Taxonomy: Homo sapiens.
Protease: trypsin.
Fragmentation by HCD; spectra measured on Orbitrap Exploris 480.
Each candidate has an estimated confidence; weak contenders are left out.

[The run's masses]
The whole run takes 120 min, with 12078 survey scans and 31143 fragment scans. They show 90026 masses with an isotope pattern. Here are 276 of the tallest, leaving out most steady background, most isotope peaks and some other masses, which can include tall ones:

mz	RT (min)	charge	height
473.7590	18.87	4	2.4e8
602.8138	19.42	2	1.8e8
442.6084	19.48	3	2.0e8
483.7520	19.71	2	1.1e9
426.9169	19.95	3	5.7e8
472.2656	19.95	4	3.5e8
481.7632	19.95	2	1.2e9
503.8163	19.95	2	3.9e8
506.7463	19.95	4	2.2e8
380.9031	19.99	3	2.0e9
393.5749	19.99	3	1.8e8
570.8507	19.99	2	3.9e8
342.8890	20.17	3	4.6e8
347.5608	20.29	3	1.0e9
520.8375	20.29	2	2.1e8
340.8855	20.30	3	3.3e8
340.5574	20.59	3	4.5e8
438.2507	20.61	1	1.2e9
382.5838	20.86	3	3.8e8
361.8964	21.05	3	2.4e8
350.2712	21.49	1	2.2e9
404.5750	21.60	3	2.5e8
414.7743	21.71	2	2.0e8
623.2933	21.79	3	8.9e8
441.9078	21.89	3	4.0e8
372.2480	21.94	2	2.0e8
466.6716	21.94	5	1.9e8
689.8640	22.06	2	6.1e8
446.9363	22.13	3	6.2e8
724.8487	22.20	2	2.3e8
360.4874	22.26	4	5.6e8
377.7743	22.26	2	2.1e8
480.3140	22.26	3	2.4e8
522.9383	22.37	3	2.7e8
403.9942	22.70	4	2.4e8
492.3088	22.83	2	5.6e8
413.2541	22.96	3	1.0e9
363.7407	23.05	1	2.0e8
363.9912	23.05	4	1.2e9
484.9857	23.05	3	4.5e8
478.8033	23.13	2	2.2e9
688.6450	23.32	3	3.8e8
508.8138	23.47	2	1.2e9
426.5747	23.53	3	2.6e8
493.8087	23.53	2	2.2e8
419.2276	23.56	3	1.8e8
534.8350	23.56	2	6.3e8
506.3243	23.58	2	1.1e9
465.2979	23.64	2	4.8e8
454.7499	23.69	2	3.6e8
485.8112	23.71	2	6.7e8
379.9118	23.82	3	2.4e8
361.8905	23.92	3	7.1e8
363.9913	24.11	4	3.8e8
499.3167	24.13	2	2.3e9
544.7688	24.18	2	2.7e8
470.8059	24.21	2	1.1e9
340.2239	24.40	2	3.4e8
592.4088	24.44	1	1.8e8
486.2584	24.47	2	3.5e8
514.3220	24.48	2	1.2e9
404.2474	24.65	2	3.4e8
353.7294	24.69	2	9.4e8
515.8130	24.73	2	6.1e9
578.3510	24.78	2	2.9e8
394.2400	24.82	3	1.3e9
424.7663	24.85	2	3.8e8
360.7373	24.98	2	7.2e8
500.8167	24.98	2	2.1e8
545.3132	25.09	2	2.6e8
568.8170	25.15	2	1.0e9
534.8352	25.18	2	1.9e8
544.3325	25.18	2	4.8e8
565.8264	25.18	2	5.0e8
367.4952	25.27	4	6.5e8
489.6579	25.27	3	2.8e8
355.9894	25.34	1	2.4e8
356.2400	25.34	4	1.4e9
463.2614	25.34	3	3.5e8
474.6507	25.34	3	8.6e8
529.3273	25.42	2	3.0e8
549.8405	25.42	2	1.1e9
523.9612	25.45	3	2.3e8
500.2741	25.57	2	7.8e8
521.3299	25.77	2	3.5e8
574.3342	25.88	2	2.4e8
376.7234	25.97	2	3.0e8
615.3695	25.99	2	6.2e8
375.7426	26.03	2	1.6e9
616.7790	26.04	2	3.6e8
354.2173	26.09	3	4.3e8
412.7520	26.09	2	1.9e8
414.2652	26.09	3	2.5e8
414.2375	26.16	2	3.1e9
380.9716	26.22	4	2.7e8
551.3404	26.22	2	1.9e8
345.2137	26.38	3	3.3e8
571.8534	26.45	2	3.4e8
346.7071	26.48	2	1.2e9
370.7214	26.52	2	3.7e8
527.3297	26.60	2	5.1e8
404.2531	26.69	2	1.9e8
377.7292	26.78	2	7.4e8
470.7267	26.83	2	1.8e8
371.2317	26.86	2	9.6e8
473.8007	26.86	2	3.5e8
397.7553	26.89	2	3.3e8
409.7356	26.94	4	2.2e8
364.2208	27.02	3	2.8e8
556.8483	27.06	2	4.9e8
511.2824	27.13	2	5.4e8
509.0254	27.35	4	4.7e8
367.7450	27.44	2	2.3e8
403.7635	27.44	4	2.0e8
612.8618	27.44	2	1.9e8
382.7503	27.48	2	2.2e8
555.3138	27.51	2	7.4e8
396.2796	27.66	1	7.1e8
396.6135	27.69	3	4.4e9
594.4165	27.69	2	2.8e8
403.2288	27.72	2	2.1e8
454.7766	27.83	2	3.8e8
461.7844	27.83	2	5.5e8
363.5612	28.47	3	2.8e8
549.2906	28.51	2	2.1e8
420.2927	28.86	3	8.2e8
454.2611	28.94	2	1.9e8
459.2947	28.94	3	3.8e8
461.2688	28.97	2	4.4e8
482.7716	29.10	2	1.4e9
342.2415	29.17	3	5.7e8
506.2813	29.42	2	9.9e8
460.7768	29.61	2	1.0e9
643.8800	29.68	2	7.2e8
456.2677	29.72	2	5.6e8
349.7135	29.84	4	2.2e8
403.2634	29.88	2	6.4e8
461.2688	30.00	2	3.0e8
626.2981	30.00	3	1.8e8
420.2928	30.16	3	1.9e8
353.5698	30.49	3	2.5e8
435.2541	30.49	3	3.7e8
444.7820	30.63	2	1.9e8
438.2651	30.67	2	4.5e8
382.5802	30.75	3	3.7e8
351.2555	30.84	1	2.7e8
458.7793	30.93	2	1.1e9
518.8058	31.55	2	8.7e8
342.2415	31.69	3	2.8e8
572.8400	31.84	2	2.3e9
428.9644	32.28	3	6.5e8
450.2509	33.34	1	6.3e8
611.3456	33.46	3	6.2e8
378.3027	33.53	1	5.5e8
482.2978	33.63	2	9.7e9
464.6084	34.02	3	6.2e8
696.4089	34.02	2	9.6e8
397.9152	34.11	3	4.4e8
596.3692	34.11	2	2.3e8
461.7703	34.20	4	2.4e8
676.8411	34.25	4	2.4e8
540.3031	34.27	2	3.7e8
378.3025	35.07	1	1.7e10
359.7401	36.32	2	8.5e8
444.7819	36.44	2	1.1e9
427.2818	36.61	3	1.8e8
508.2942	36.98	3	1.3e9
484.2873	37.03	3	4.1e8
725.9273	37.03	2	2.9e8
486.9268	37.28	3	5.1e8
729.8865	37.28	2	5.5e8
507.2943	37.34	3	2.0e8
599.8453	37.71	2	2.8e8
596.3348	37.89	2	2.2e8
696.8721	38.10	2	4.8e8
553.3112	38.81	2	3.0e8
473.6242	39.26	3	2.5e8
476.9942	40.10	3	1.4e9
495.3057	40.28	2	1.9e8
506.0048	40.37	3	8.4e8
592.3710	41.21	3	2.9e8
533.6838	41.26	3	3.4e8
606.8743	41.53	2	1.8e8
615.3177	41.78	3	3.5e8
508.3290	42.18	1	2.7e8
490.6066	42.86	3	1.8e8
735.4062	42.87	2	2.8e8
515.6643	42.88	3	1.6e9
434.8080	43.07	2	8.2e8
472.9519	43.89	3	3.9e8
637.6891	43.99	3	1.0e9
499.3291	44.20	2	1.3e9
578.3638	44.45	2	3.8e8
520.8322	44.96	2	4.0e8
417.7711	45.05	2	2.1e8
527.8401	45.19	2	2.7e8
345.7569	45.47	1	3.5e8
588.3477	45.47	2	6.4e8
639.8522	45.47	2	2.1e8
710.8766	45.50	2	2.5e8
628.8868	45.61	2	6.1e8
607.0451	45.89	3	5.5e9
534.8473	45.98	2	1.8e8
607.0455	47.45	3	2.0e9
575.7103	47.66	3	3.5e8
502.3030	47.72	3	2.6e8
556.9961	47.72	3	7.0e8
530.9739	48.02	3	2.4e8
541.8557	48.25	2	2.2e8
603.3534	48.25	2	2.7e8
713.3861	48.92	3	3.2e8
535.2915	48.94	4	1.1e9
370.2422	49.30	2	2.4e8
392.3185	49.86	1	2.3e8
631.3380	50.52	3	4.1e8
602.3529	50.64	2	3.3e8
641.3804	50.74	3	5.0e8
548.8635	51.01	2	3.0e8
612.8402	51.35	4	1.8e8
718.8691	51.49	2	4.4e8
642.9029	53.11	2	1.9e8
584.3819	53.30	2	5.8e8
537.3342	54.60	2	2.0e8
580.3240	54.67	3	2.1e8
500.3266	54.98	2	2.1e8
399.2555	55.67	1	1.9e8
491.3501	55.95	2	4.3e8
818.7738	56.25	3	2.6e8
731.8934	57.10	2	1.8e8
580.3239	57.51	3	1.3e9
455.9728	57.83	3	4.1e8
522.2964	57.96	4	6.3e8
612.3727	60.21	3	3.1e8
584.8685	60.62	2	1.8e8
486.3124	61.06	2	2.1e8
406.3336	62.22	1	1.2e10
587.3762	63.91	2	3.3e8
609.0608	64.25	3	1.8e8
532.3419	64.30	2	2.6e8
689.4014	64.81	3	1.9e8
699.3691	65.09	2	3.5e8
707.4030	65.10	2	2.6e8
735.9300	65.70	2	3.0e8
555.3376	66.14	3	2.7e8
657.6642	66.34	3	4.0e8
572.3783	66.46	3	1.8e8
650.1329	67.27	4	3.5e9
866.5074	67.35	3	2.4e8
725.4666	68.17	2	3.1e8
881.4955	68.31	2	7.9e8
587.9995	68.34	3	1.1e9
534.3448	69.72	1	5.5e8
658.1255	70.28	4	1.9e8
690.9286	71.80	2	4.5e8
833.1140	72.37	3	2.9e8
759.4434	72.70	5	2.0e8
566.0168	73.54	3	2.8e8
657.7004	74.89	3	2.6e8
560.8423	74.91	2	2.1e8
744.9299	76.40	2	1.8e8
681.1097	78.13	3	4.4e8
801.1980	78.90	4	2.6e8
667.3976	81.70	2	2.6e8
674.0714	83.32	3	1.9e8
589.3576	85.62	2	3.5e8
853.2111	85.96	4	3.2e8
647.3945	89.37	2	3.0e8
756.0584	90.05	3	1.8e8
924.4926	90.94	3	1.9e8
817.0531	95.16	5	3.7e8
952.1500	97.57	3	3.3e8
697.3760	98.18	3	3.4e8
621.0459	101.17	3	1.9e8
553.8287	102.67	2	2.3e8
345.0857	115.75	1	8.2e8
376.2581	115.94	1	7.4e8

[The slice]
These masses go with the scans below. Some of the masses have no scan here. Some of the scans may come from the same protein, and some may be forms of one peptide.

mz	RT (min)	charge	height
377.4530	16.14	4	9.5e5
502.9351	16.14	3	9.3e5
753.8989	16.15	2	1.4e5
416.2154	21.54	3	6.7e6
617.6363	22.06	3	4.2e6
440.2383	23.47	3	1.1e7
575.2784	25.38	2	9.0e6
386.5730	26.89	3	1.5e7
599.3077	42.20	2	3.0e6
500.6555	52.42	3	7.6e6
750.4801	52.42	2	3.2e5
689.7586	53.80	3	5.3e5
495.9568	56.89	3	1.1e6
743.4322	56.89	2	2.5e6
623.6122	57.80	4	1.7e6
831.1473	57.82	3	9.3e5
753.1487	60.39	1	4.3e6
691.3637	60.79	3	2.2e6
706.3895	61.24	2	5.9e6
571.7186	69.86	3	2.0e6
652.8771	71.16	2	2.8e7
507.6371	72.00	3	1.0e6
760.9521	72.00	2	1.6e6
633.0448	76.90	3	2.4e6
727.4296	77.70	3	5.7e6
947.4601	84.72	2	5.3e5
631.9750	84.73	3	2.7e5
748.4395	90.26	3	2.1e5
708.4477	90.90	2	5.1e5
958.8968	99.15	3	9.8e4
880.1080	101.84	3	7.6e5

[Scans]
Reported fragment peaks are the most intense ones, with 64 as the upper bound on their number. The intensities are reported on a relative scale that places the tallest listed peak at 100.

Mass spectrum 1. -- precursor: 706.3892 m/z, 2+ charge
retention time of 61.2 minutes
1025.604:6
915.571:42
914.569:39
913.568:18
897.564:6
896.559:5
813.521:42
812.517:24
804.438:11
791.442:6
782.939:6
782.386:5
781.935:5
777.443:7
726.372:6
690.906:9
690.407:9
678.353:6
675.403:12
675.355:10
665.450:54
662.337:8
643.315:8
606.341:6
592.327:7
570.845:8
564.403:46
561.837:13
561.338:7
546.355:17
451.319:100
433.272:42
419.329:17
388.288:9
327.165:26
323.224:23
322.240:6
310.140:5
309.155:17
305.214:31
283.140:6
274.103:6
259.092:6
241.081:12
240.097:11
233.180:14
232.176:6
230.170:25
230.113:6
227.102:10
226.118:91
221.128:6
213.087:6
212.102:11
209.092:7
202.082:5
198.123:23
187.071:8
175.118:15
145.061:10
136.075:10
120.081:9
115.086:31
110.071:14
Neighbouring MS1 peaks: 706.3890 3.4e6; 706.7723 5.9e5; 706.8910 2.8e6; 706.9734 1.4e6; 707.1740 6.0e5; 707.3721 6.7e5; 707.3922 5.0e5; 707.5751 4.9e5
Interpreted peaks:
451.319  y1
564.403  y2
665.450  y3
812.517  y4
913.568  y5
145.061  b2
274.103  b3
309.155  PQT-H2O internal
327.165  PQT internal
120.081  Imm-F
305.214  whole tag
Matches:
* SGEPQTFTLK[TMTpro] - near certain
Protein: Integrin beta-1 (ITGB1, P05556)

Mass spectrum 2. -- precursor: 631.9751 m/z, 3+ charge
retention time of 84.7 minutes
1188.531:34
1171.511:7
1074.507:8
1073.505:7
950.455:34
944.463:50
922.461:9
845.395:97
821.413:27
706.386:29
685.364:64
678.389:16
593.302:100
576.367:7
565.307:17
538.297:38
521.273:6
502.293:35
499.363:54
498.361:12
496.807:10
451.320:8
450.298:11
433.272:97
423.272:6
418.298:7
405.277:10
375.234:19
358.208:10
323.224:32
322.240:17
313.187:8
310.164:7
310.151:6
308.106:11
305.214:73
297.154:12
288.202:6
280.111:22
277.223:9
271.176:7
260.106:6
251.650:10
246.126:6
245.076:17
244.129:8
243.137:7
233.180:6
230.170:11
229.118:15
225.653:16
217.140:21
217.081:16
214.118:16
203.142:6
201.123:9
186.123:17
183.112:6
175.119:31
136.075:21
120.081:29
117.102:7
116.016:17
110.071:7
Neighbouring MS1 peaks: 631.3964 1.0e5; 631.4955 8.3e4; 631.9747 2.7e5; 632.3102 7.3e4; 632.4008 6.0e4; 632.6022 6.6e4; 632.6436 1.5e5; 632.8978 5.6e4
Interpreted peaks:
175.119  y1
288.202  y2
375.234  y3
538.297  y4
685.364  y5
845.395  y6
944.463  y7
1073.505  y8
1188.531  y9
433.272  b1
593.302  b2
706.386  b3
821.413  b4
950.455  b5
271.176  y2-NH3
358.208  y3-NH3
521.273  y4-NH3
1171.511  y9-NH3
405.277  a1
565.307  a2
678.389  a3
922.461  a5
183.112  SL-H2O internal
201.123  SL internal
217.081  N[Deamidated]E-CO internal
229.118  LN[Deamidated] internal
245.076  N[Deamidated]E internal
260.106  VC[Carbamidomethyl] internal
280.111  C[Carbamidomethyl]F-CO internal
308.106  C[Carbamidomethyl]F internal
120.081  Imm-F
136.075  Imm-Y
305.214  whole tag
1074.507  y8 M+1
Matches:
* [TMTpro]-QC[Carbamidomethyl]LN[Deamidated]EVC[Carbamidomethyl]FYSLR - near certain
Protein: Microfibrillar-associated protein 2 (MFAP2, P55001)

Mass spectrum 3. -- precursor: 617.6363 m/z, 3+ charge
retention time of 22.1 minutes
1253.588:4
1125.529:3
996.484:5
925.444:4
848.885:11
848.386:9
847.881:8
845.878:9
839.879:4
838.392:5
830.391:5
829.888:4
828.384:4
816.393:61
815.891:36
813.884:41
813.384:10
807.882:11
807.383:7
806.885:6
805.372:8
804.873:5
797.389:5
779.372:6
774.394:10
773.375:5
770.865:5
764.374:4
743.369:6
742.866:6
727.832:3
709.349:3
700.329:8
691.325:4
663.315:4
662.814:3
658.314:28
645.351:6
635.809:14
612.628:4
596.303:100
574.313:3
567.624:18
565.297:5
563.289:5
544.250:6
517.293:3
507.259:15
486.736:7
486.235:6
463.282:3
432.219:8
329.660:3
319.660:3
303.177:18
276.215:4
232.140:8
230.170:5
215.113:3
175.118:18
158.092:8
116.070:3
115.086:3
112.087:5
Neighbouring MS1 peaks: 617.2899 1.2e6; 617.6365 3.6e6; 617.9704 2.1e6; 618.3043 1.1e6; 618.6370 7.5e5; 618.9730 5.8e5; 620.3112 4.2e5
Interpreted peaks:
175.118  y1
232.140  y2
303.177  y3
432.219  y4
658.314  y6
329.660  y6^2
507.259  y9^2
635.809  y12^2
700.329  y13^2
709.349  b4
838.392  b5
158.092  y1-NH3
215.113  y2-NH3
797.389  y7-NH3
925.444  y8-NH3
996.484  y9-NH3
1125.529  y10-NH3
1253.588  y12-NH3
691.325  y13-H2O^2
517.293  b2-CH4SO
574.313  b3-CH4SO
645.351  b4-CH4SO
774.394  b5-CH4SO
829.888  b13-H2O^2
596.303  precursor-CH4SO^3
112.087  Imm-R-NH3
830.391  b13-H2O^2 M+1
Matches:
* [TMTpro]-M[Oxidation]EGAEAQRPEEAGR - near certain
Protein: Pentraxin-related protein PTX3 (PTX3, P26022)

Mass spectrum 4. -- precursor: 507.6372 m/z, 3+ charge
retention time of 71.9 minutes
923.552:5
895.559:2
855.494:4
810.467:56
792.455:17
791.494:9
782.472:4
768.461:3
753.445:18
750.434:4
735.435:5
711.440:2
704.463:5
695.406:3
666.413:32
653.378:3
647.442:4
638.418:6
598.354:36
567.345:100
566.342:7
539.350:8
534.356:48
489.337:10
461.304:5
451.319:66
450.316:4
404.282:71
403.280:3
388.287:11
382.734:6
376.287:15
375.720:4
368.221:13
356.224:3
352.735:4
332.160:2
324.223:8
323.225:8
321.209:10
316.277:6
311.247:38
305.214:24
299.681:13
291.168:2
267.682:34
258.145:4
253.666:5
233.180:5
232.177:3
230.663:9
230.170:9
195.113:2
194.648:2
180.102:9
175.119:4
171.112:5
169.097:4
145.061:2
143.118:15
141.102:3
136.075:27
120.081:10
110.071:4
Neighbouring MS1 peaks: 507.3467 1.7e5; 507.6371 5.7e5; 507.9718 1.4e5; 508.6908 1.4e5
Interpreted peaks:
451.319  y1
598.354  y2
299.681  y2^2
711.440  y3
356.224  y3^2
768.461  y4
855.494  y5
404.282  b1
567.345  b2
666.413  b3
753.445  b4
810.467  b5
923.552  b6
534.356  y2-CH4SO
267.682  y2-CH4SO^2
291.168  y2-NH3^2
647.442  y3-CH4SO
324.223  y3-CH4SO^2
704.463  y4-CH4SO
791.494  y5-CH4SO
735.435  b4-H2O
792.455  b5-H2O
376.287  a1
539.350  a2
638.418  a3
782.472  a5
895.559  a6
143.118  GL-CO internal
145.061  SG internal
171.112  GL internal
258.145  SGL internal
136.075  Imm-Y
305.214  whole tag
Matches:
* [TMTpro]-VYVSGLM[Oxidation]K[TMTpro] - near certain
Protein: Adipocyte plasma membrane-associated protein (APMAP, Q9HDC9)

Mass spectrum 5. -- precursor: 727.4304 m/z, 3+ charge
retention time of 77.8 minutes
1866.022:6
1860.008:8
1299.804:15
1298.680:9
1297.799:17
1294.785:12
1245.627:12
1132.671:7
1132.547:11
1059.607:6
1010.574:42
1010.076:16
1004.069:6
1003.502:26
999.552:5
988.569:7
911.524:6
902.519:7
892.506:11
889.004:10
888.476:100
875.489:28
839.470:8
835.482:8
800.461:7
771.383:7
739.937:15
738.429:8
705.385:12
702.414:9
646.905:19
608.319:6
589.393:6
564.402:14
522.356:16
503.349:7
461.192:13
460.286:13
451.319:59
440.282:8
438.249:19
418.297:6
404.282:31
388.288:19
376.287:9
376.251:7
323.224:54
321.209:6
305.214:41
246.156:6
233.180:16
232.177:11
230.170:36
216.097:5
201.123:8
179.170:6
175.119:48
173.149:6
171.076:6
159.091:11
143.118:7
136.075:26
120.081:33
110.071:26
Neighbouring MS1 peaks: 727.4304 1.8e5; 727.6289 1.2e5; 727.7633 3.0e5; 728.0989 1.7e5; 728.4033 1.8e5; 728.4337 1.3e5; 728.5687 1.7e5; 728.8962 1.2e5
Interpreted peaks:
175.119  y1
246.156  y2
460.286  y4
702.414  y6
888.476  y8
1003.502  y9
1132.547  y10
1245.627  y11
839.470  y12^2
889.004  y13^2
404.282  b1
503.349  b2
589.393  b5^2
646.905  b6^2
739.937  b8^2
911.524  b11^2
902.519  b11-H2O^2
376.287  a1
305.214  whole tag
Matches:
* [TMTpro]-VVK[TMTpro]LEN[Deamidated]GEIETIAR - near certain
Protein: Adipocyte plasma membrane-associated protein (APMAP, Q9HDC9)

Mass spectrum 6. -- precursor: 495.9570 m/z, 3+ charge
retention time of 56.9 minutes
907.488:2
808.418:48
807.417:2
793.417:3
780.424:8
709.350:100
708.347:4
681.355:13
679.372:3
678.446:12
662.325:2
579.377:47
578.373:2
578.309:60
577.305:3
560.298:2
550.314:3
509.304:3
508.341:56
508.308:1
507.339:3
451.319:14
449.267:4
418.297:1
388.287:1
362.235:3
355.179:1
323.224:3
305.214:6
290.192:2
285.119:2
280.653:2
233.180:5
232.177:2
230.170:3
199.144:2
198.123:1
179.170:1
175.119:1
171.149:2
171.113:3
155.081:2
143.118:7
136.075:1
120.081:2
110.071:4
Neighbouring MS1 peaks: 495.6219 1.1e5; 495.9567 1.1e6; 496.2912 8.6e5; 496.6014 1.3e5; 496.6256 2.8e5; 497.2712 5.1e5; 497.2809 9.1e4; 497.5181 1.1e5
Interpreted peaks:
451.319  y1
508.341  y2
579.377  y3
290.192  y3^2
678.446  y4
362.235  b1
449.267  b2
578.309  b3
709.350  b4
808.418  b5
907.488  b6
560.298  b3-H2O
550.314  a3
681.355  a4
780.424  a5
143.118  VA-CO internal
171.113  VA internal
171.149  VV-CO internal
199.144  VV internal
305.214  whole tag
Matches:
* [TMTpro]-GSEMVVAGK[TMTpro] - near certain
Protein: Inter-alpha-trypsin inhibitor heavy chain H4 (ITIH4, Q14624)

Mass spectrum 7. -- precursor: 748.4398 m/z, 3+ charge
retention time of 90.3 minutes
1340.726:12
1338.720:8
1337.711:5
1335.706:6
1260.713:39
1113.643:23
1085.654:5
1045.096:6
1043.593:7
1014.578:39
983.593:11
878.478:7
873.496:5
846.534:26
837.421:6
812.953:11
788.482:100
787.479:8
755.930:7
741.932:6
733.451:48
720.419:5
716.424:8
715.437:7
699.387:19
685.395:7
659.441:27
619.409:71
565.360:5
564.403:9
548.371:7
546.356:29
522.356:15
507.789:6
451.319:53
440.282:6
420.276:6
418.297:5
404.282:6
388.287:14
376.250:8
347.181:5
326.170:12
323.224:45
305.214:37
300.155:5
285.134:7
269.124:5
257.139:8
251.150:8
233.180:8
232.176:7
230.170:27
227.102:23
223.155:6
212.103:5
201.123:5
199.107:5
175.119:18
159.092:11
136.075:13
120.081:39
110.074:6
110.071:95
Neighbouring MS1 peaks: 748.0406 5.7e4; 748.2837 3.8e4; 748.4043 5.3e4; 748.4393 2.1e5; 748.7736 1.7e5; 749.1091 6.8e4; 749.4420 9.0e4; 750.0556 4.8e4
Interpreted peaks:
451.319  y1
522.356  y2
619.409  y3
733.451  y4
846.534  y5
983.593  y6
376.250  b1
546.356  b3
659.441  b4
788.482  b5
1014.578  b7
1113.643  b8
1260.713  b9
699.387  b10^2
755.930  b11^2
812.953  b12^2
715.437  y4-H2O
716.424  y4-NH3
1085.654  a8
199.107  EP-CO internal
212.103  NP internal
223.155  HL-CO internal
227.102  EP internal
251.150  HL internal
257.139  FH-CO internal
285.134  FH internal
326.170  PEV internal
110.071  Imm-H
120.081  Imm-F
305.214  whole tag
Matches:
* [TMTpro]-AGLLEPEVFHLNPAK[TMTpro] - near certain
Protein: Carnitine O-palmitoyltransferase 2, mitochondrial (CPT2, P23786)

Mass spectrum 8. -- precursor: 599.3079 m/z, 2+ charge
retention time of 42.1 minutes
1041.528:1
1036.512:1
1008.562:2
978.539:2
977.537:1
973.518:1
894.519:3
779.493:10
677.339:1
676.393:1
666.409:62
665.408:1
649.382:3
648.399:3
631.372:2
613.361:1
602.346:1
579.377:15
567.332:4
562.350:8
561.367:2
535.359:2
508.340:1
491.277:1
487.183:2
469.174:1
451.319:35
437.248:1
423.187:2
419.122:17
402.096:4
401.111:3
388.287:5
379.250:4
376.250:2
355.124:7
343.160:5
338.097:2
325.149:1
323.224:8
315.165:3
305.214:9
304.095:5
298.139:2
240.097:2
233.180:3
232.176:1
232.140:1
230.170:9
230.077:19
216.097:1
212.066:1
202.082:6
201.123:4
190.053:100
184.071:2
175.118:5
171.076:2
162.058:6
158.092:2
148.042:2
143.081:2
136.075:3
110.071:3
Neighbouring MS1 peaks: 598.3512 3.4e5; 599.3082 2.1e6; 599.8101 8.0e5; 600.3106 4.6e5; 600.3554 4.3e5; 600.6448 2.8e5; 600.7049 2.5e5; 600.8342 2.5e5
Interpreted peaks:
451.319  y1
579.377  y2
666.409  y3
779.493  y4
894.519  y5
1008.562  y6
190.053  b1
304.095  b2
419.122  b3
561.367  y2-H2O
562.350  y2-NH3
648.399  y3-H2O
649.382  y3-NH3
240.097  b2-CH4SO
355.124  b3-CH4SO
401.111  b3-H2O
402.096  b3-NH3
162.058  a1
201.123  IS internal
202.082  ND-CO internal
216.097  SQ internal
230.077  ND internal
343.160  NDI internal
305.214  whole tag
Matches:
* [Acetyl]-M[Oxidation]NDISQK[TMTpro] - near certain
Protein: Nexilin (NEXN, Q0ZGT2)

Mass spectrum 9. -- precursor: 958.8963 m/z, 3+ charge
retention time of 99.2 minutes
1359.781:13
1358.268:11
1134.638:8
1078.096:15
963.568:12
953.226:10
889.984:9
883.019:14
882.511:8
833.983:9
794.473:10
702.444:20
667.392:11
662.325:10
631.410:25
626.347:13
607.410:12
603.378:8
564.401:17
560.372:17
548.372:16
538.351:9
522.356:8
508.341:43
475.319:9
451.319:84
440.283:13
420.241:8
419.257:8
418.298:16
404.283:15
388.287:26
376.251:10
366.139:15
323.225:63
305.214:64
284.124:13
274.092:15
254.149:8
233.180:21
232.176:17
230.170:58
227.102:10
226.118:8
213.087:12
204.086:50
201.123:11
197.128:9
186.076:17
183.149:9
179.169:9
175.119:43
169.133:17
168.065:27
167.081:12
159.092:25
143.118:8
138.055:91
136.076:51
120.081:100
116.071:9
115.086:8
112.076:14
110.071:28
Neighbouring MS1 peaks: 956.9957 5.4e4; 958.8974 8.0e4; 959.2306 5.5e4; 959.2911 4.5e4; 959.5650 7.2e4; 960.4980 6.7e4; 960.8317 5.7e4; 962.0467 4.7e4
Interpreted peaks:
451.319  y1
508.341  y2
607.410  y3
419.257  b1
631.410  b3
883.019  b11^2
1078.096  b14^2
1134.638  b15^2
953.226  precursor-NH3^3
120.081  Imm-F
305.214  whole tag
Matches:
* [TMTpro]-NVLSLTN[Deamidated]K[TMTpro]GEVFNELVGK[TMTpro] - likely
Protein: Integrin beta-1 (ITGB1, P05556), if the peptide is right

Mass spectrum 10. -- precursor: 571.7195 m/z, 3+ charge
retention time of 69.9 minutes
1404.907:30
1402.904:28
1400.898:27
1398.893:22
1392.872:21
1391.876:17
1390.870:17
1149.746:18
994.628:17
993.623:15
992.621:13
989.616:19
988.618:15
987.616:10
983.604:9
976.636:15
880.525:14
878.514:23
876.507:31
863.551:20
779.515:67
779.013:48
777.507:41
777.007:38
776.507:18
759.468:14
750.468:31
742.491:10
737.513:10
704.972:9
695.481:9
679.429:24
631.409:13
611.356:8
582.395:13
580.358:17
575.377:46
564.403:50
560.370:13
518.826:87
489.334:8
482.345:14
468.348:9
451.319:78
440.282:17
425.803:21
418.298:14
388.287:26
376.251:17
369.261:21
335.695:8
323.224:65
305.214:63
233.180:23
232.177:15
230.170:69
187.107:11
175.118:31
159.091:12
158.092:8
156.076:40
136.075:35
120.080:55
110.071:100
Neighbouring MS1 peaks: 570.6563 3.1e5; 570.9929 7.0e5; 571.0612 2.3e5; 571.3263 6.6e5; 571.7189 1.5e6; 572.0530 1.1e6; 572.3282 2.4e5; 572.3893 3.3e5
Interpreted peaks:
451.319  y1
564.403  y2
679.429  y3
750.468  y4
863.551  y5
976.636  y6
737.513  b1
369.261  b1^2
425.803  b2^2
482.345  b3^2
1149.746  b5
575.377  b5^2
305.214  whole tag
Matches:
* [TMTpro]-K[TMTpro]IIADIK[TMTpro] - very likely
* [TMTpro]-K[TMTpro]LLADLK[TMTpro] - long shot
Protein: Charged multivesicular body protein 2a (CHMP2A, O43633) (or a close relative)

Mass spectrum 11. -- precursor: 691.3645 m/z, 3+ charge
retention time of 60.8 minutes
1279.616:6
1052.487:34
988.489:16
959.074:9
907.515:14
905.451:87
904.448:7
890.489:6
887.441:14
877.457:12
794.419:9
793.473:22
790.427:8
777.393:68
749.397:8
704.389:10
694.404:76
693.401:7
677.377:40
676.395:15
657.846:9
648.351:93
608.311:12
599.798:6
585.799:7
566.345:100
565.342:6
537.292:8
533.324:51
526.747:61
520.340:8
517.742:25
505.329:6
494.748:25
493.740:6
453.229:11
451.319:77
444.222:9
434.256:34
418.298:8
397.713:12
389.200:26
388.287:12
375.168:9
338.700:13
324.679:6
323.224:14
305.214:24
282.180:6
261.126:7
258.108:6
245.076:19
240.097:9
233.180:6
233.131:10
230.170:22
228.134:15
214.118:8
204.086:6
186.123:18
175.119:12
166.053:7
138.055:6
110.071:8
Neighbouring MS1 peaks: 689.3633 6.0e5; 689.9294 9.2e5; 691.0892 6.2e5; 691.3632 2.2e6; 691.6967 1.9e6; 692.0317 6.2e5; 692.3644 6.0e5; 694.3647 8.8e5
Interpreted peaks:
451.319  y1
566.345  y2
694.404  y3
793.473  y4
907.515  y5
434.256  b1
533.324  b2
648.351  b3
777.393  b4
905.451  b5
1052.487  b6
1279.616  b8
676.395  y3-H2O
677.377  y3-NH3
890.489  y5-NH3
887.441  b5-H2O
988.489  b6-CH4SO
505.329  a2
749.397  a4
877.457  a5
186.123  NV-CO internal
214.118  NV internal
228.134  LN internal
233.131  M[Oxidation]L-CO internal
240.097  EQ-H2O internal
245.076  DE internal
258.108  EQ internal
261.126  M[Oxidation]L internal
375.168  M[Oxidation]LN internal
305.214  whole tag
Matches:
* [TMTpro]-EVDEQM[Oxidation]LNVQN[Deamidated]K[TMTpro] - near certain
Protein: Tubulin beta-4B chain (TUBB4B, P68371) (or a close relative)

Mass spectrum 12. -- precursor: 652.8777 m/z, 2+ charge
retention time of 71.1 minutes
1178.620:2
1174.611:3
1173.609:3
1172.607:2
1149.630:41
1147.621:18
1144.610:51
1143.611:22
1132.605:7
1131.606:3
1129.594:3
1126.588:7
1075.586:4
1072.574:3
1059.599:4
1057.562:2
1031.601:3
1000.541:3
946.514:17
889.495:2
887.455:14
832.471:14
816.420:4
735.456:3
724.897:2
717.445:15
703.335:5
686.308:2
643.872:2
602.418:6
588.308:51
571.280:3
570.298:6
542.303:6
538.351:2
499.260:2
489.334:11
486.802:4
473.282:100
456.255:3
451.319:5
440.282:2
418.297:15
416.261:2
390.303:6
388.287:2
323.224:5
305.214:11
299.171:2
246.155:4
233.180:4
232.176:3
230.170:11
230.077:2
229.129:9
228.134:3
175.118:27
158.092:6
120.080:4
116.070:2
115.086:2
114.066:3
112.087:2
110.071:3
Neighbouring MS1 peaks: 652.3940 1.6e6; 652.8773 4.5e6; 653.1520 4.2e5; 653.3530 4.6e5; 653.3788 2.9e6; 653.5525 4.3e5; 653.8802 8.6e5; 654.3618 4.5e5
Interpreted peaks:
175.118  y1
246.155  y2
416.261  y4
473.282  y5
588.308  y6
703.335  y7
816.420  y8
887.455  y9
418.297  b1
489.334  b2
602.418  b3
717.445  b4
832.471  b5
889.495  b6
946.514  b7
1059.599  b8
158.092  y1-NH3
229.129  y2-NH3
456.255  y5-NH3
571.280  y6-NH3
686.308  y7-NH3
390.303  a1
1031.601  a8
643.872  precursor-H2O^2
228.134  GGL internal
230.077  N[Deamidated]GG internal
299.171  GGLA internal
112.087  Imm-R-NH3
305.214  whole tag
Matches:
* [TMTpro]-LALDN[Deamidated]GGLAR - near certain
Protein: Inter-alpha-trypsin inhibitor heavy chain H4 (ITIH4, Q14624)

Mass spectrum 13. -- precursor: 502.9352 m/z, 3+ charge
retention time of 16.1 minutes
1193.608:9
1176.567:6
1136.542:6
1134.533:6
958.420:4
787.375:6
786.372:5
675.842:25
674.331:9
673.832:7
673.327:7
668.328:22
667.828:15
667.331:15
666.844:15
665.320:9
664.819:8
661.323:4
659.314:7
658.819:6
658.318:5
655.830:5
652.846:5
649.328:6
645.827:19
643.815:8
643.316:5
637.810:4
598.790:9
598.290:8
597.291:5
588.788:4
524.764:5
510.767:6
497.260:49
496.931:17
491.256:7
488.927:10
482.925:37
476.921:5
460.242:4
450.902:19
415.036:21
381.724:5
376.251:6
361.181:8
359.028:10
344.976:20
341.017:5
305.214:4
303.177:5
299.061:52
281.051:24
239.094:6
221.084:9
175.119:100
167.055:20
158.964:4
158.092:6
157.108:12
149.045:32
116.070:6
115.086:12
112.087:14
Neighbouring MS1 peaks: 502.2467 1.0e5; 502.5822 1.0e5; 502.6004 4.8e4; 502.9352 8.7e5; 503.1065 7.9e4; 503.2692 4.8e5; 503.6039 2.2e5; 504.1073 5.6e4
Interpreted peaks:
175.119  y1
376.251  b1
460.242  b5^2
524.764  b6^2
588.788  b7^2
666.844  b8^2
157.108  y1-H2O
158.092  y1-NH3
958.420  y7-NH3
496.931  precursor-H2O^3
497.260  precursor-NH3^3
112.087  Imm-R-NH3
305.214  whole tag
Matches:
* [TMTpro]-AREEEEQRR - near certain
Protein: Nexilin (NEXN, Q0ZGT2)

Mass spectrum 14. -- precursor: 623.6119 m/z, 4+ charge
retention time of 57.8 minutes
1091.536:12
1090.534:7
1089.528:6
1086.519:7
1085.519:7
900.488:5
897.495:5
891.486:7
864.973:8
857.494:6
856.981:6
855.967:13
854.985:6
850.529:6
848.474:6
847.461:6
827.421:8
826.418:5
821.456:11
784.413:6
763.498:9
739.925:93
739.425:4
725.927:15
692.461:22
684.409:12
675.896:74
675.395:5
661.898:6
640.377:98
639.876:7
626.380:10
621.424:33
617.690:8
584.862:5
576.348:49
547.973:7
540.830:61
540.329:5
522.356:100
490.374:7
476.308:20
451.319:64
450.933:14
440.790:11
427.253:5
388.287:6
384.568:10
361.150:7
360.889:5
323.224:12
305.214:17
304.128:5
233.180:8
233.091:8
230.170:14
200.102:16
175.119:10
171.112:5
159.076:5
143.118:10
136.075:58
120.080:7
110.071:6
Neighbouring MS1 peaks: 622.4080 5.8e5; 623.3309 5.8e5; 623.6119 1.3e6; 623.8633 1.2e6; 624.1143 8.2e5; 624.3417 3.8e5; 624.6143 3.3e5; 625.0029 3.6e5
Interpreted peaks:
451.319  y1
522.356  y2
621.424  y3
692.461  y4
763.498  y5
850.529  y6
440.790  b2^2
476.308  b3^2
540.830  b4^2
576.348  b5^2
640.377  b6^2
675.896  b7^2
739.925  b8^2
821.456  b9^2
864.973  b10^2
900.488  b11^2
855.967  b10-H2O^2
891.486  b11-H2O^2
143.118  AV-CO internal
159.076  SA internal
171.112  AV internal
200.102  AQ internal
136.075  Imm-Y
305.214  whole tag
Matches:
* [TMTpro]-E[Methyl]K[TMTpro]AEAQAQYSAAVAK[TMTpro] - very likely
Protein: Inter-alpha-trypsin inhibitor heavy chain H4 (ITIH4, Q14624)

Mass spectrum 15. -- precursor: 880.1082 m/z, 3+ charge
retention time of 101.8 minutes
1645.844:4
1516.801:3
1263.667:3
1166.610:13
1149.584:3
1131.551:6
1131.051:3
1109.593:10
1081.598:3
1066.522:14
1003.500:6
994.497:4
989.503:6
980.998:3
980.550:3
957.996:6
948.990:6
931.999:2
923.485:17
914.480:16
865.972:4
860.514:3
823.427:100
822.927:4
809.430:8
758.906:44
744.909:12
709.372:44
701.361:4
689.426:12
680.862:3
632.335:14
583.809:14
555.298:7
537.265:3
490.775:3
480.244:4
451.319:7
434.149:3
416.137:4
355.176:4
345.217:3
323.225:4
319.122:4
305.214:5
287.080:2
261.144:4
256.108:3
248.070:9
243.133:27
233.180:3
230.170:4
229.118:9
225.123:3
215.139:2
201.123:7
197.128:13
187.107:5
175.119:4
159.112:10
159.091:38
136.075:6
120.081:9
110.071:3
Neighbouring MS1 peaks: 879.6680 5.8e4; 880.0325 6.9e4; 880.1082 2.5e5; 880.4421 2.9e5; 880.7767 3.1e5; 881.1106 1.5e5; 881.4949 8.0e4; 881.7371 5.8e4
Interpreted peaks:
261.144  y2
689.426  b3
345.217  b3^2
980.550  b5
490.775  b5^2
1109.593  b6
555.298  b6^2
1166.610  b7
583.809  b7^2
1263.667  b8
632.335  b8^2
680.862  b9^2
709.372  b10^2
1516.801  b11
758.906  b11^2
1645.844  b12
823.427  b12^2
923.485  b14^2
1003.500  b15^2
243.133  y2-H2O
1149.584  b7-NH3
914.480  b14-H2O^2
994.497  b15-H2O^2
1131.051  b17-H2O^2
1131.551  b17-NH3^2
1081.598  a6
159.112  SV-CO internal
187.107  SV internal
201.123  IS internal
229.118  LD internal
248.070  SC[Carbamidomethyl] internal
416.137  SC[Carbamidomethyl]W-H2O internal
434.149  SC[Carbamidomethyl]W internal
480.244  PPGVE internal
136.075  Imm-Y
159.091  Imm-W
305.214  whole tag
Matches:
* [TMTpro]-RLDYQEGPPGVEISC[Carbamidomethyl]WSVEL - near certain
Protein: Inter-alpha-trypsin inhibitor heavy chain H4 (ITIH4, Q14624)

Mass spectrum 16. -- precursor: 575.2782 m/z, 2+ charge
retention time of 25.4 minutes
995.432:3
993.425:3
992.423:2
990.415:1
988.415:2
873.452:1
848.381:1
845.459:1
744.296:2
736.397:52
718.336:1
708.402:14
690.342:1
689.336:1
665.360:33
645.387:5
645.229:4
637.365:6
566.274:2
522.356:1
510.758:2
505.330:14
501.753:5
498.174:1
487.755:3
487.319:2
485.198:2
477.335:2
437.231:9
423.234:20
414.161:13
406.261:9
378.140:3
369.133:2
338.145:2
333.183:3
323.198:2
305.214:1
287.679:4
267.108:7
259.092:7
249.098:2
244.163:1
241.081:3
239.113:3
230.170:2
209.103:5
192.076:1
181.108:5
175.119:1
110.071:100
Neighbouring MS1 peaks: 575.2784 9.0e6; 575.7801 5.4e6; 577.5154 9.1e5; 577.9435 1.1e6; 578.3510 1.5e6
Interpreted peaks:
414.161  y3
485.198  y4
645.229  y5
744.296  y6
406.261  b1
505.330  b2
665.360  b3
736.397  b4
873.452  b5
437.231  b5^2
501.753  b6^2
259.092  y2-H2O
487.319  b2-H2O
477.335  a2
637.365  a3
708.402  a4
845.459  a5
566.274  precursor-H2O^2
181.108  AH-CO internal
209.103  AH internal
239.113  HE-CO internal
249.098  HE-H2O internal
267.108  HE internal
338.145  AHE internal
369.133  C[Carbamidomethyl]AH internal
498.174  C[Carbamidomethyl]AHE internal
110.071  Imm-H
305.214  whole tag
Matches:
* [TMTpro]-TVC[Carbamidomethyl]AHEE - near certain
Protein: Microfibrillar-associated protein 2 (MFAP2, P55001)

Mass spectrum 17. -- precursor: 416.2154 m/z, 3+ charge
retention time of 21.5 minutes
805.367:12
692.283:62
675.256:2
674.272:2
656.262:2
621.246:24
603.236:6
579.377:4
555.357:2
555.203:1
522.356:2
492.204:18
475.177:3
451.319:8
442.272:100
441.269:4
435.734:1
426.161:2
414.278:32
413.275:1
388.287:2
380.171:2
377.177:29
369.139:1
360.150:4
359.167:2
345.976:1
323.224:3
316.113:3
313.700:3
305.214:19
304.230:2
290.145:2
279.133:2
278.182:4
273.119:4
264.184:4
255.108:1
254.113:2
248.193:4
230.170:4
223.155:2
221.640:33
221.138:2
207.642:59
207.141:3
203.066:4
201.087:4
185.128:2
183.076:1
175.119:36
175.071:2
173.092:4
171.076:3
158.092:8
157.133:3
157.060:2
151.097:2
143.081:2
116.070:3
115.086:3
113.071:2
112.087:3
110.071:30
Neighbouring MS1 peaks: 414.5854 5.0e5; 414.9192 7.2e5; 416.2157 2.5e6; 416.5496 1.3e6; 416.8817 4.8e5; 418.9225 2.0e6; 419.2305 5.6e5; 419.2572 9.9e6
Interpreted peaks:
175.119  y1
290.145  y2
377.177  y3
492.204  y4
621.246  y5
692.283  y6
805.367  y7
442.272  b1
221.640  b1^2
555.357  b2
278.182  b2^2
313.700  b3^2
435.734  b5^2
158.092  y1-NH3
273.119  y2-NH3
359.167  y3-H2O
360.150  y3-NH3
475.177  y4-NH3
603.236  y5-H2O
674.272  y6-H2O
675.256  y6-NH3
414.278  a1
157.133  IA-CO internal
173.092  AE-CO internal
175.071  DS-CO internal
183.076  AE-H2O internal
185.128  IA internal
201.087  AE internal
203.066  DS internal
316.113  AED internal
110.071  Imm-H
112.087  Imm-R-NH3
305.214  whole tag
Matches:
* [TMTpro]-HIAEDSDR - near certain
Protein: Tropomyosin beta chain (TPM2, P07951)

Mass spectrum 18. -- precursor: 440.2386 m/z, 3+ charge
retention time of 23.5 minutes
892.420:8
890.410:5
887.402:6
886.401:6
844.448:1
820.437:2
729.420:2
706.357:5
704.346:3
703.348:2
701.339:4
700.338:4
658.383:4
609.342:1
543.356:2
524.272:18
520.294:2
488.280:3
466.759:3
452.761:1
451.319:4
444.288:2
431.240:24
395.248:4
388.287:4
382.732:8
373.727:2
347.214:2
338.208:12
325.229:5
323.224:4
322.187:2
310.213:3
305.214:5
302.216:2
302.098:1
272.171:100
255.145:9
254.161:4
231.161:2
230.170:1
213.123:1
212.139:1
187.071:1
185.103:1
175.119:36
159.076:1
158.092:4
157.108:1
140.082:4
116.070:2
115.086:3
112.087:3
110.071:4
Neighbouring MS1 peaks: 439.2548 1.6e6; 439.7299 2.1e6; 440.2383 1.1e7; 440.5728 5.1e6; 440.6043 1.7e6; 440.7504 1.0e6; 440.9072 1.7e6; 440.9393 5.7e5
Interpreted peaks:
175.119  y1
272.171  y2
231.161  b1^2
338.208  b3^2
373.727  b4^2
431.240  b5^2
466.759  b6^2
524.272  b7^2
157.108  y1-H2O
158.092  y1-NH3
254.161  y2-H2O
255.145  y2-NH3
543.356  b2-NH3
658.383  b3-NH3
729.420  b4-NH3
844.448  b5-NH3
159.076  DA-CO internal
187.071  DA internal
302.098  DAD internal
112.087  Imm-R-NH3
305.214  whole tag
Matches:
* [TMTpro]-RVDADADPR - near certain
Protein: Monocyte differentiation antigen CD14 (CD14, P08571)

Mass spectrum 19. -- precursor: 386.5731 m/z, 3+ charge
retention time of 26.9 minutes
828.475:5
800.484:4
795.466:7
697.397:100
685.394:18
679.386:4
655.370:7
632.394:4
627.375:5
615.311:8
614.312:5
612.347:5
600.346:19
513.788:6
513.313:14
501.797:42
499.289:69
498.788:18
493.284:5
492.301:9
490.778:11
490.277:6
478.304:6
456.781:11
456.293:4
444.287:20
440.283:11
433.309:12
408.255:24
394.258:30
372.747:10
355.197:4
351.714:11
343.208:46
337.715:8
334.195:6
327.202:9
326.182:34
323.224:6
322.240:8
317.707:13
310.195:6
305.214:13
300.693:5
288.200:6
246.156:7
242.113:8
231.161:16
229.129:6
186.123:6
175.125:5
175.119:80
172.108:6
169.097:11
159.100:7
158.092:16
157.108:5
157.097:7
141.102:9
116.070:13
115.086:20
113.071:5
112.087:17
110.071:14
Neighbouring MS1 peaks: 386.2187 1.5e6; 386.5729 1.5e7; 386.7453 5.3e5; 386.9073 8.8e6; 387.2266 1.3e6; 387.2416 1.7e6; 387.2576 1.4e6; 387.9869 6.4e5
Interpreted peaks:
175.119  y1
246.156  y2
343.208  y3
172.108  y3^2
697.397  y7
231.161  b1^2
408.255  b5^2
456.781  b6^2
492.301  b7^2
157.108  y1-H2O
158.092  y1-NH3
229.129  y2-NH3
326.182  y3-NH3
679.386  y7-H2O
355.197  AVSP internal
112.087  Imm-R-NH3
305.214  whole tag
Matches:
* [TMTpro]-RAVSPPAR - likely
Protein: Cysteine-rich secretory protein 3 (CRISP3, P54108), if the peptide is right

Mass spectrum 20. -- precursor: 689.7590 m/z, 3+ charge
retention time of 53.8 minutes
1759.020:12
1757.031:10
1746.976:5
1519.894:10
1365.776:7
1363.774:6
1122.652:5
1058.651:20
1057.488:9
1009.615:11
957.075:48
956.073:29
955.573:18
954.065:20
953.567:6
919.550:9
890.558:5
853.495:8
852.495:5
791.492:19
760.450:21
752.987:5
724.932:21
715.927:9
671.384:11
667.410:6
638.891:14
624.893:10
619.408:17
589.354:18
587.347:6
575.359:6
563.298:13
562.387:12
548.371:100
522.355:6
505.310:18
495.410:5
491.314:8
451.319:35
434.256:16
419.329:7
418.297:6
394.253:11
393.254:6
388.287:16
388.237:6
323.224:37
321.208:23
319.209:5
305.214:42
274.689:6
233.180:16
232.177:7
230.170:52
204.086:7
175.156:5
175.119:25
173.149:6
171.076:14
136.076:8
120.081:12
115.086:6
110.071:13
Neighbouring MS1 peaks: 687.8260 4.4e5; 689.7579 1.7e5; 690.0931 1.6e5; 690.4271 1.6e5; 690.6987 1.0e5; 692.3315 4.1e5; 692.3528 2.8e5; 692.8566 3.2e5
Interpreted peaks:
451.319  y1
548.371  y2
274.689  y2^2
619.408  y3
791.492  y5
890.558  y6
1058.651  y8
434.256  b1
1009.615  b3
505.310  b3^2
589.354  b5^2
638.891  b6^2
724.932  b8^2
1519.894  b9
760.450  b9^2
715.927  b8-H2O^2
305.214  whole tag
Matches:
* [TMTpro]-EE[Methyl]K[TMTpro]PAVTAAPK[TMTpro] - very likely
Protein: Alpha-crystallin B chain (CRYAB, P02511)

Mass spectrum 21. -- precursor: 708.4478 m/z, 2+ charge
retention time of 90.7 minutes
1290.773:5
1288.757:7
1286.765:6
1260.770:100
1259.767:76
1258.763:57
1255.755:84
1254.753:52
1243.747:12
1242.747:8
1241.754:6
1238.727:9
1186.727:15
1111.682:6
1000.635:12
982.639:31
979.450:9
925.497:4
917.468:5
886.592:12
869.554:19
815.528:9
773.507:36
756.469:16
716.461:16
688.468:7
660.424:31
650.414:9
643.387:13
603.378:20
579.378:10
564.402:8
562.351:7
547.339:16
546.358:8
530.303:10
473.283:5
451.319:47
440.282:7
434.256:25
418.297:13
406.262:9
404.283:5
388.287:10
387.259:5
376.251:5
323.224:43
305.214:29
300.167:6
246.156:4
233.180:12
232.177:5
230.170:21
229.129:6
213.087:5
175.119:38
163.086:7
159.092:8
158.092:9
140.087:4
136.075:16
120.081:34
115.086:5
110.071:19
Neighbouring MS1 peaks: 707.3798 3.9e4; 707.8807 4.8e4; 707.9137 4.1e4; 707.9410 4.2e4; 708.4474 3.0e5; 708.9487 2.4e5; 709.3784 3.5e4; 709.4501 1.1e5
Interpreted peaks:
175.119  y1
246.156  y2
473.283  y5
530.303  y6
643.387  y7
756.469  y8
869.554  y9
982.639  y10
434.256  b1
547.339  b2
660.424  b3
773.507  b4
886.592  b5
1000.635  b7
158.092  y1-NH3
229.129  y2-NH3
300.167  y3-NH3
406.262  a1
305.214  whole tag
Matches:
* [TMTpro]-ELLIIGGVAAR - near certain
Protein: ATP-dependent RNA helicase DDX1 (DDX1, Q92499)

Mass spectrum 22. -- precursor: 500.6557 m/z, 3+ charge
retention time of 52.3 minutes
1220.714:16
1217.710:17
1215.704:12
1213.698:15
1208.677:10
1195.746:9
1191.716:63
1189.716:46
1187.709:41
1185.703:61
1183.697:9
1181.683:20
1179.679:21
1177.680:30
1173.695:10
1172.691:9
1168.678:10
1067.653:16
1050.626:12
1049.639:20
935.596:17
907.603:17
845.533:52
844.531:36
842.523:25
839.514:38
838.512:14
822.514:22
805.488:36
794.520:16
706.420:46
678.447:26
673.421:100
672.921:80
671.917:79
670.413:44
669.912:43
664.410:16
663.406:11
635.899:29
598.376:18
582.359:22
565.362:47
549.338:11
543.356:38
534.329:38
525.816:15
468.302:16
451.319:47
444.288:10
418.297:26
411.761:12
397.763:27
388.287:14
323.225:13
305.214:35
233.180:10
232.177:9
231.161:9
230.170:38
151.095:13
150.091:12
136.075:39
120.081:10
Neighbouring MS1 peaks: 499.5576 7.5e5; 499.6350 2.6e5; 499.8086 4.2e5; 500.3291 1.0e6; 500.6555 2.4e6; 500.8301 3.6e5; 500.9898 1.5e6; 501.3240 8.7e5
Interpreted peaks:
451.319  y1
565.362  y2
678.447  y3
231.161  b1^2
822.514  b4
411.761  b4^2
935.596  b5
468.302  b5^2
1049.639  b6
543.356  b2-NH3
706.420  b3-NH3
805.488  b4-NH3
794.520  a4
907.603  a5
136.075  Imm-Y
305.214  whole tag
Matches:
* [TMTpro]-RVYVINK[TMTpro] - very likely
Protein: Microfibrillar-associated protein 2 (MFAP2, P55001)

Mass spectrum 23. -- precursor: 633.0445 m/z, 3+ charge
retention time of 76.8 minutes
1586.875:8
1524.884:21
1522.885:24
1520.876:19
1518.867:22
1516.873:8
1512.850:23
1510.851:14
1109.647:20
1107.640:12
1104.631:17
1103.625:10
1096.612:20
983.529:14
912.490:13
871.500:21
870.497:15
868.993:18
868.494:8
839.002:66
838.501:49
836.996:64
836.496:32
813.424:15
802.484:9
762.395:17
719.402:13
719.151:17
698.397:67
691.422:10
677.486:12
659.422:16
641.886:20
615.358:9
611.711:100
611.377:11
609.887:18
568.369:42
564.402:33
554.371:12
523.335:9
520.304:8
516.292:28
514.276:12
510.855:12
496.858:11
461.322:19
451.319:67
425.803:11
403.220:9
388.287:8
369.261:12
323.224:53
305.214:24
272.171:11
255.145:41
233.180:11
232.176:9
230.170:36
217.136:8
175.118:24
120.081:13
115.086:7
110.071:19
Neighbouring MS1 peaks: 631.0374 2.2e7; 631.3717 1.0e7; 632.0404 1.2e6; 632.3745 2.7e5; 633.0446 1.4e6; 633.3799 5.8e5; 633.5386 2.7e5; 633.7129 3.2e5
Interpreted peaks:
175.118  y1
272.171  y2
516.292  y4
615.358  y5
762.395  y6
369.261  b1^2
425.803  b2^2
461.322  b3^2
510.855  b4^2
568.369  b5^2
641.886  b6^2
691.422  b7^2
255.145  y2-NH3
698.397  y6-CH4SO
813.424  y7-CH4SO
912.490  y8-CH4SO
983.529  y9-CH4SO
1096.612  y10-CH4SO
611.711  precursor-CH4SO^3
120.081  Imm-F
305.214  whole tag
Matches:
* [TMTpro]-K[TMTpro]LAVN[Deamidated]M[Oxidation]VPFPR - near certain
Protein: Tubulin beta-4B chain (TUBB4B, P68371) (or a close relative)

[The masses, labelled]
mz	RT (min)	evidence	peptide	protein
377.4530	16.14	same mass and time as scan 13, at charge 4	[TMTpro]-AREEEEQRR	NEXN
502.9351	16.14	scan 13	[TMTpro]-AREEEEQRR	NEXN
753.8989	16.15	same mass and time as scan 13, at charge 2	[TMTpro]-AREEEEQRR	NEXN
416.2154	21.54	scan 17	[TMTpro]-HIAEDSDR	TPM2
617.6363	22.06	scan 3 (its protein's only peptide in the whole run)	[TMTpro]-M[Oxidation]EGAEAQRPEEAGR	PTX3 (rests on one peptide)
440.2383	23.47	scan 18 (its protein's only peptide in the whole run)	[TMTpro]-RVDADADPR	CD14 (rests on one peptide)
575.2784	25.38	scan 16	[TMTpro]-TVC[Carbamidomethyl]AHEE	MFAP2
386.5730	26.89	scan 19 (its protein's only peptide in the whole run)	[TMTpro]-RAVSPPAR (uncertain)	CRISP3, if the peptide is right (rests on one peptide)
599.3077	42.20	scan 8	[Acetyl]-M[Oxidation]NDISQK[TMTpro]	NEXN
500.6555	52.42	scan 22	[TMTpro]-RVYVINK[TMTpro]	MFAP2
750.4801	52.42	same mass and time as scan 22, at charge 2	[TMTpro]-RVYVINK[TMTpro]	MFAP2
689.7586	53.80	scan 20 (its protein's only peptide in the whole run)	[TMTpro]-EE[Methyl]K[TMTpro]PAVTAAPK[TMTpro]	CRYAB (rests on one peptide)
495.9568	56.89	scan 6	[TMTpro]-GSEMVVAGK[TMTpro]	ITIH4
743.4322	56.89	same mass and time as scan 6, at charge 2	[TMTpro]-GSEMVVAGK[TMTpro]	ITIH4
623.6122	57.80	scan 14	[TMTpro]-E[Methyl]K[TMTpro]AEAQAQYSAAVAK[TMTpro]	ITIH4
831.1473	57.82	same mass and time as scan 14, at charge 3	[TMTpro]-E[Methyl]K[TMTpro]AEAQAQYSAAVAK[TMTpro]	ITIH4
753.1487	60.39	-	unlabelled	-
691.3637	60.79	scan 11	[TMTpro]-EVDEQM[Oxidation]LNVQN[Deamidated]K[TMTpro]	TUBB4B (or a close relative)
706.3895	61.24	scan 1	SGEPQTFTLK[TMTpro]	ITGB1
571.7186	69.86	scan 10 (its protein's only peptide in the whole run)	[TMTpro]-K[TMTpro]IIADIK[TMTpro]	CHMP2A (or a close relative) (rests on one peptide)
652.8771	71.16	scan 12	[TMTpro]-LALDN[Deamidated]GGLAR	ITIH4
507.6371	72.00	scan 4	[TMTpro]-VYVSGLM[Oxidation]K[TMTpro]	APMAP
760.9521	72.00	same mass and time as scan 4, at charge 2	[TMTpro]-VYVSGLM[Oxidation]K[TMTpro]	APMAP
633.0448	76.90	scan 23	[TMTpro]-K[TMTpro]LAVN[Deamidated]M[Oxidation]VPFPR	TUBB4B (or a close relative)
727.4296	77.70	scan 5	[TMTpro]-VVK[TMTpro]LEN[Deamidated]GEIETIAR	APMAP
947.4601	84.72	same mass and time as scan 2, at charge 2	[TMTpro]-QC[Carbamidomethyl]LN[Deamidated]EVC[Carbamidomethyl]FYSLR	MFAP2
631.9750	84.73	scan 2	[TMTpro]-QC[Carbamidomethyl]LN[Deamidated]EVC[Carbamidomethyl]FYSLR	MFAP2
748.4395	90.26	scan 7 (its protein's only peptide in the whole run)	[TMTpro]-AGLLEPEVFHLNPAK[TMTpro]	CPT2 (rests on one peptide)
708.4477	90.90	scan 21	[TMTpro]-ELLIIGGVAAR	DDX1
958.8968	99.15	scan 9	[TMTpro]-NVLSLTN[Deamidated]K[TMTpro]GEVFNELVGK[TMTpro] (uncertain)	ITGB1, if the peptide is right
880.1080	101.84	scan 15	[TMTpro]-RLDYQEGPPGVEISC[Carbamidomethyl]WSVEL	ITIH4

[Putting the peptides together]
- Scans 2, 16 and 22: 3 peptides of Microfibrillar-associated protein 2 (MFAP2, P55001). These scans cover residues 116-134 and 140-146 of its 183 residues.
- Scans 4 and 5: 2 peptides of Adipocyte plasma membrane-associated protein (APMAP, Q9HDC9). These scans cover residues 121-134 and 284-291 of its 416 residues.
- Scans 6, 12, 14 and 15: 4 peptides of Inter-alpha-trypsin inhibitor heavy chain H4 (ITIH4, Q14624). These scans cover residues 97-111, 429-438, 488-496 and 911-930 of its 930 residues.
- Scans 8 and 13: 2 peptides of Nexilin (NEXN, Q0ZGT2). These scans cover residues 1-7 and 523-531 of its 675 residues.
- Scans 11 and 23: 2 peptides of Tubulin beta-4B chain (TUBB4B, P68371). These scans cover residues 252-262 and 325-336 of its 445 residues. Each could also come from a close relative.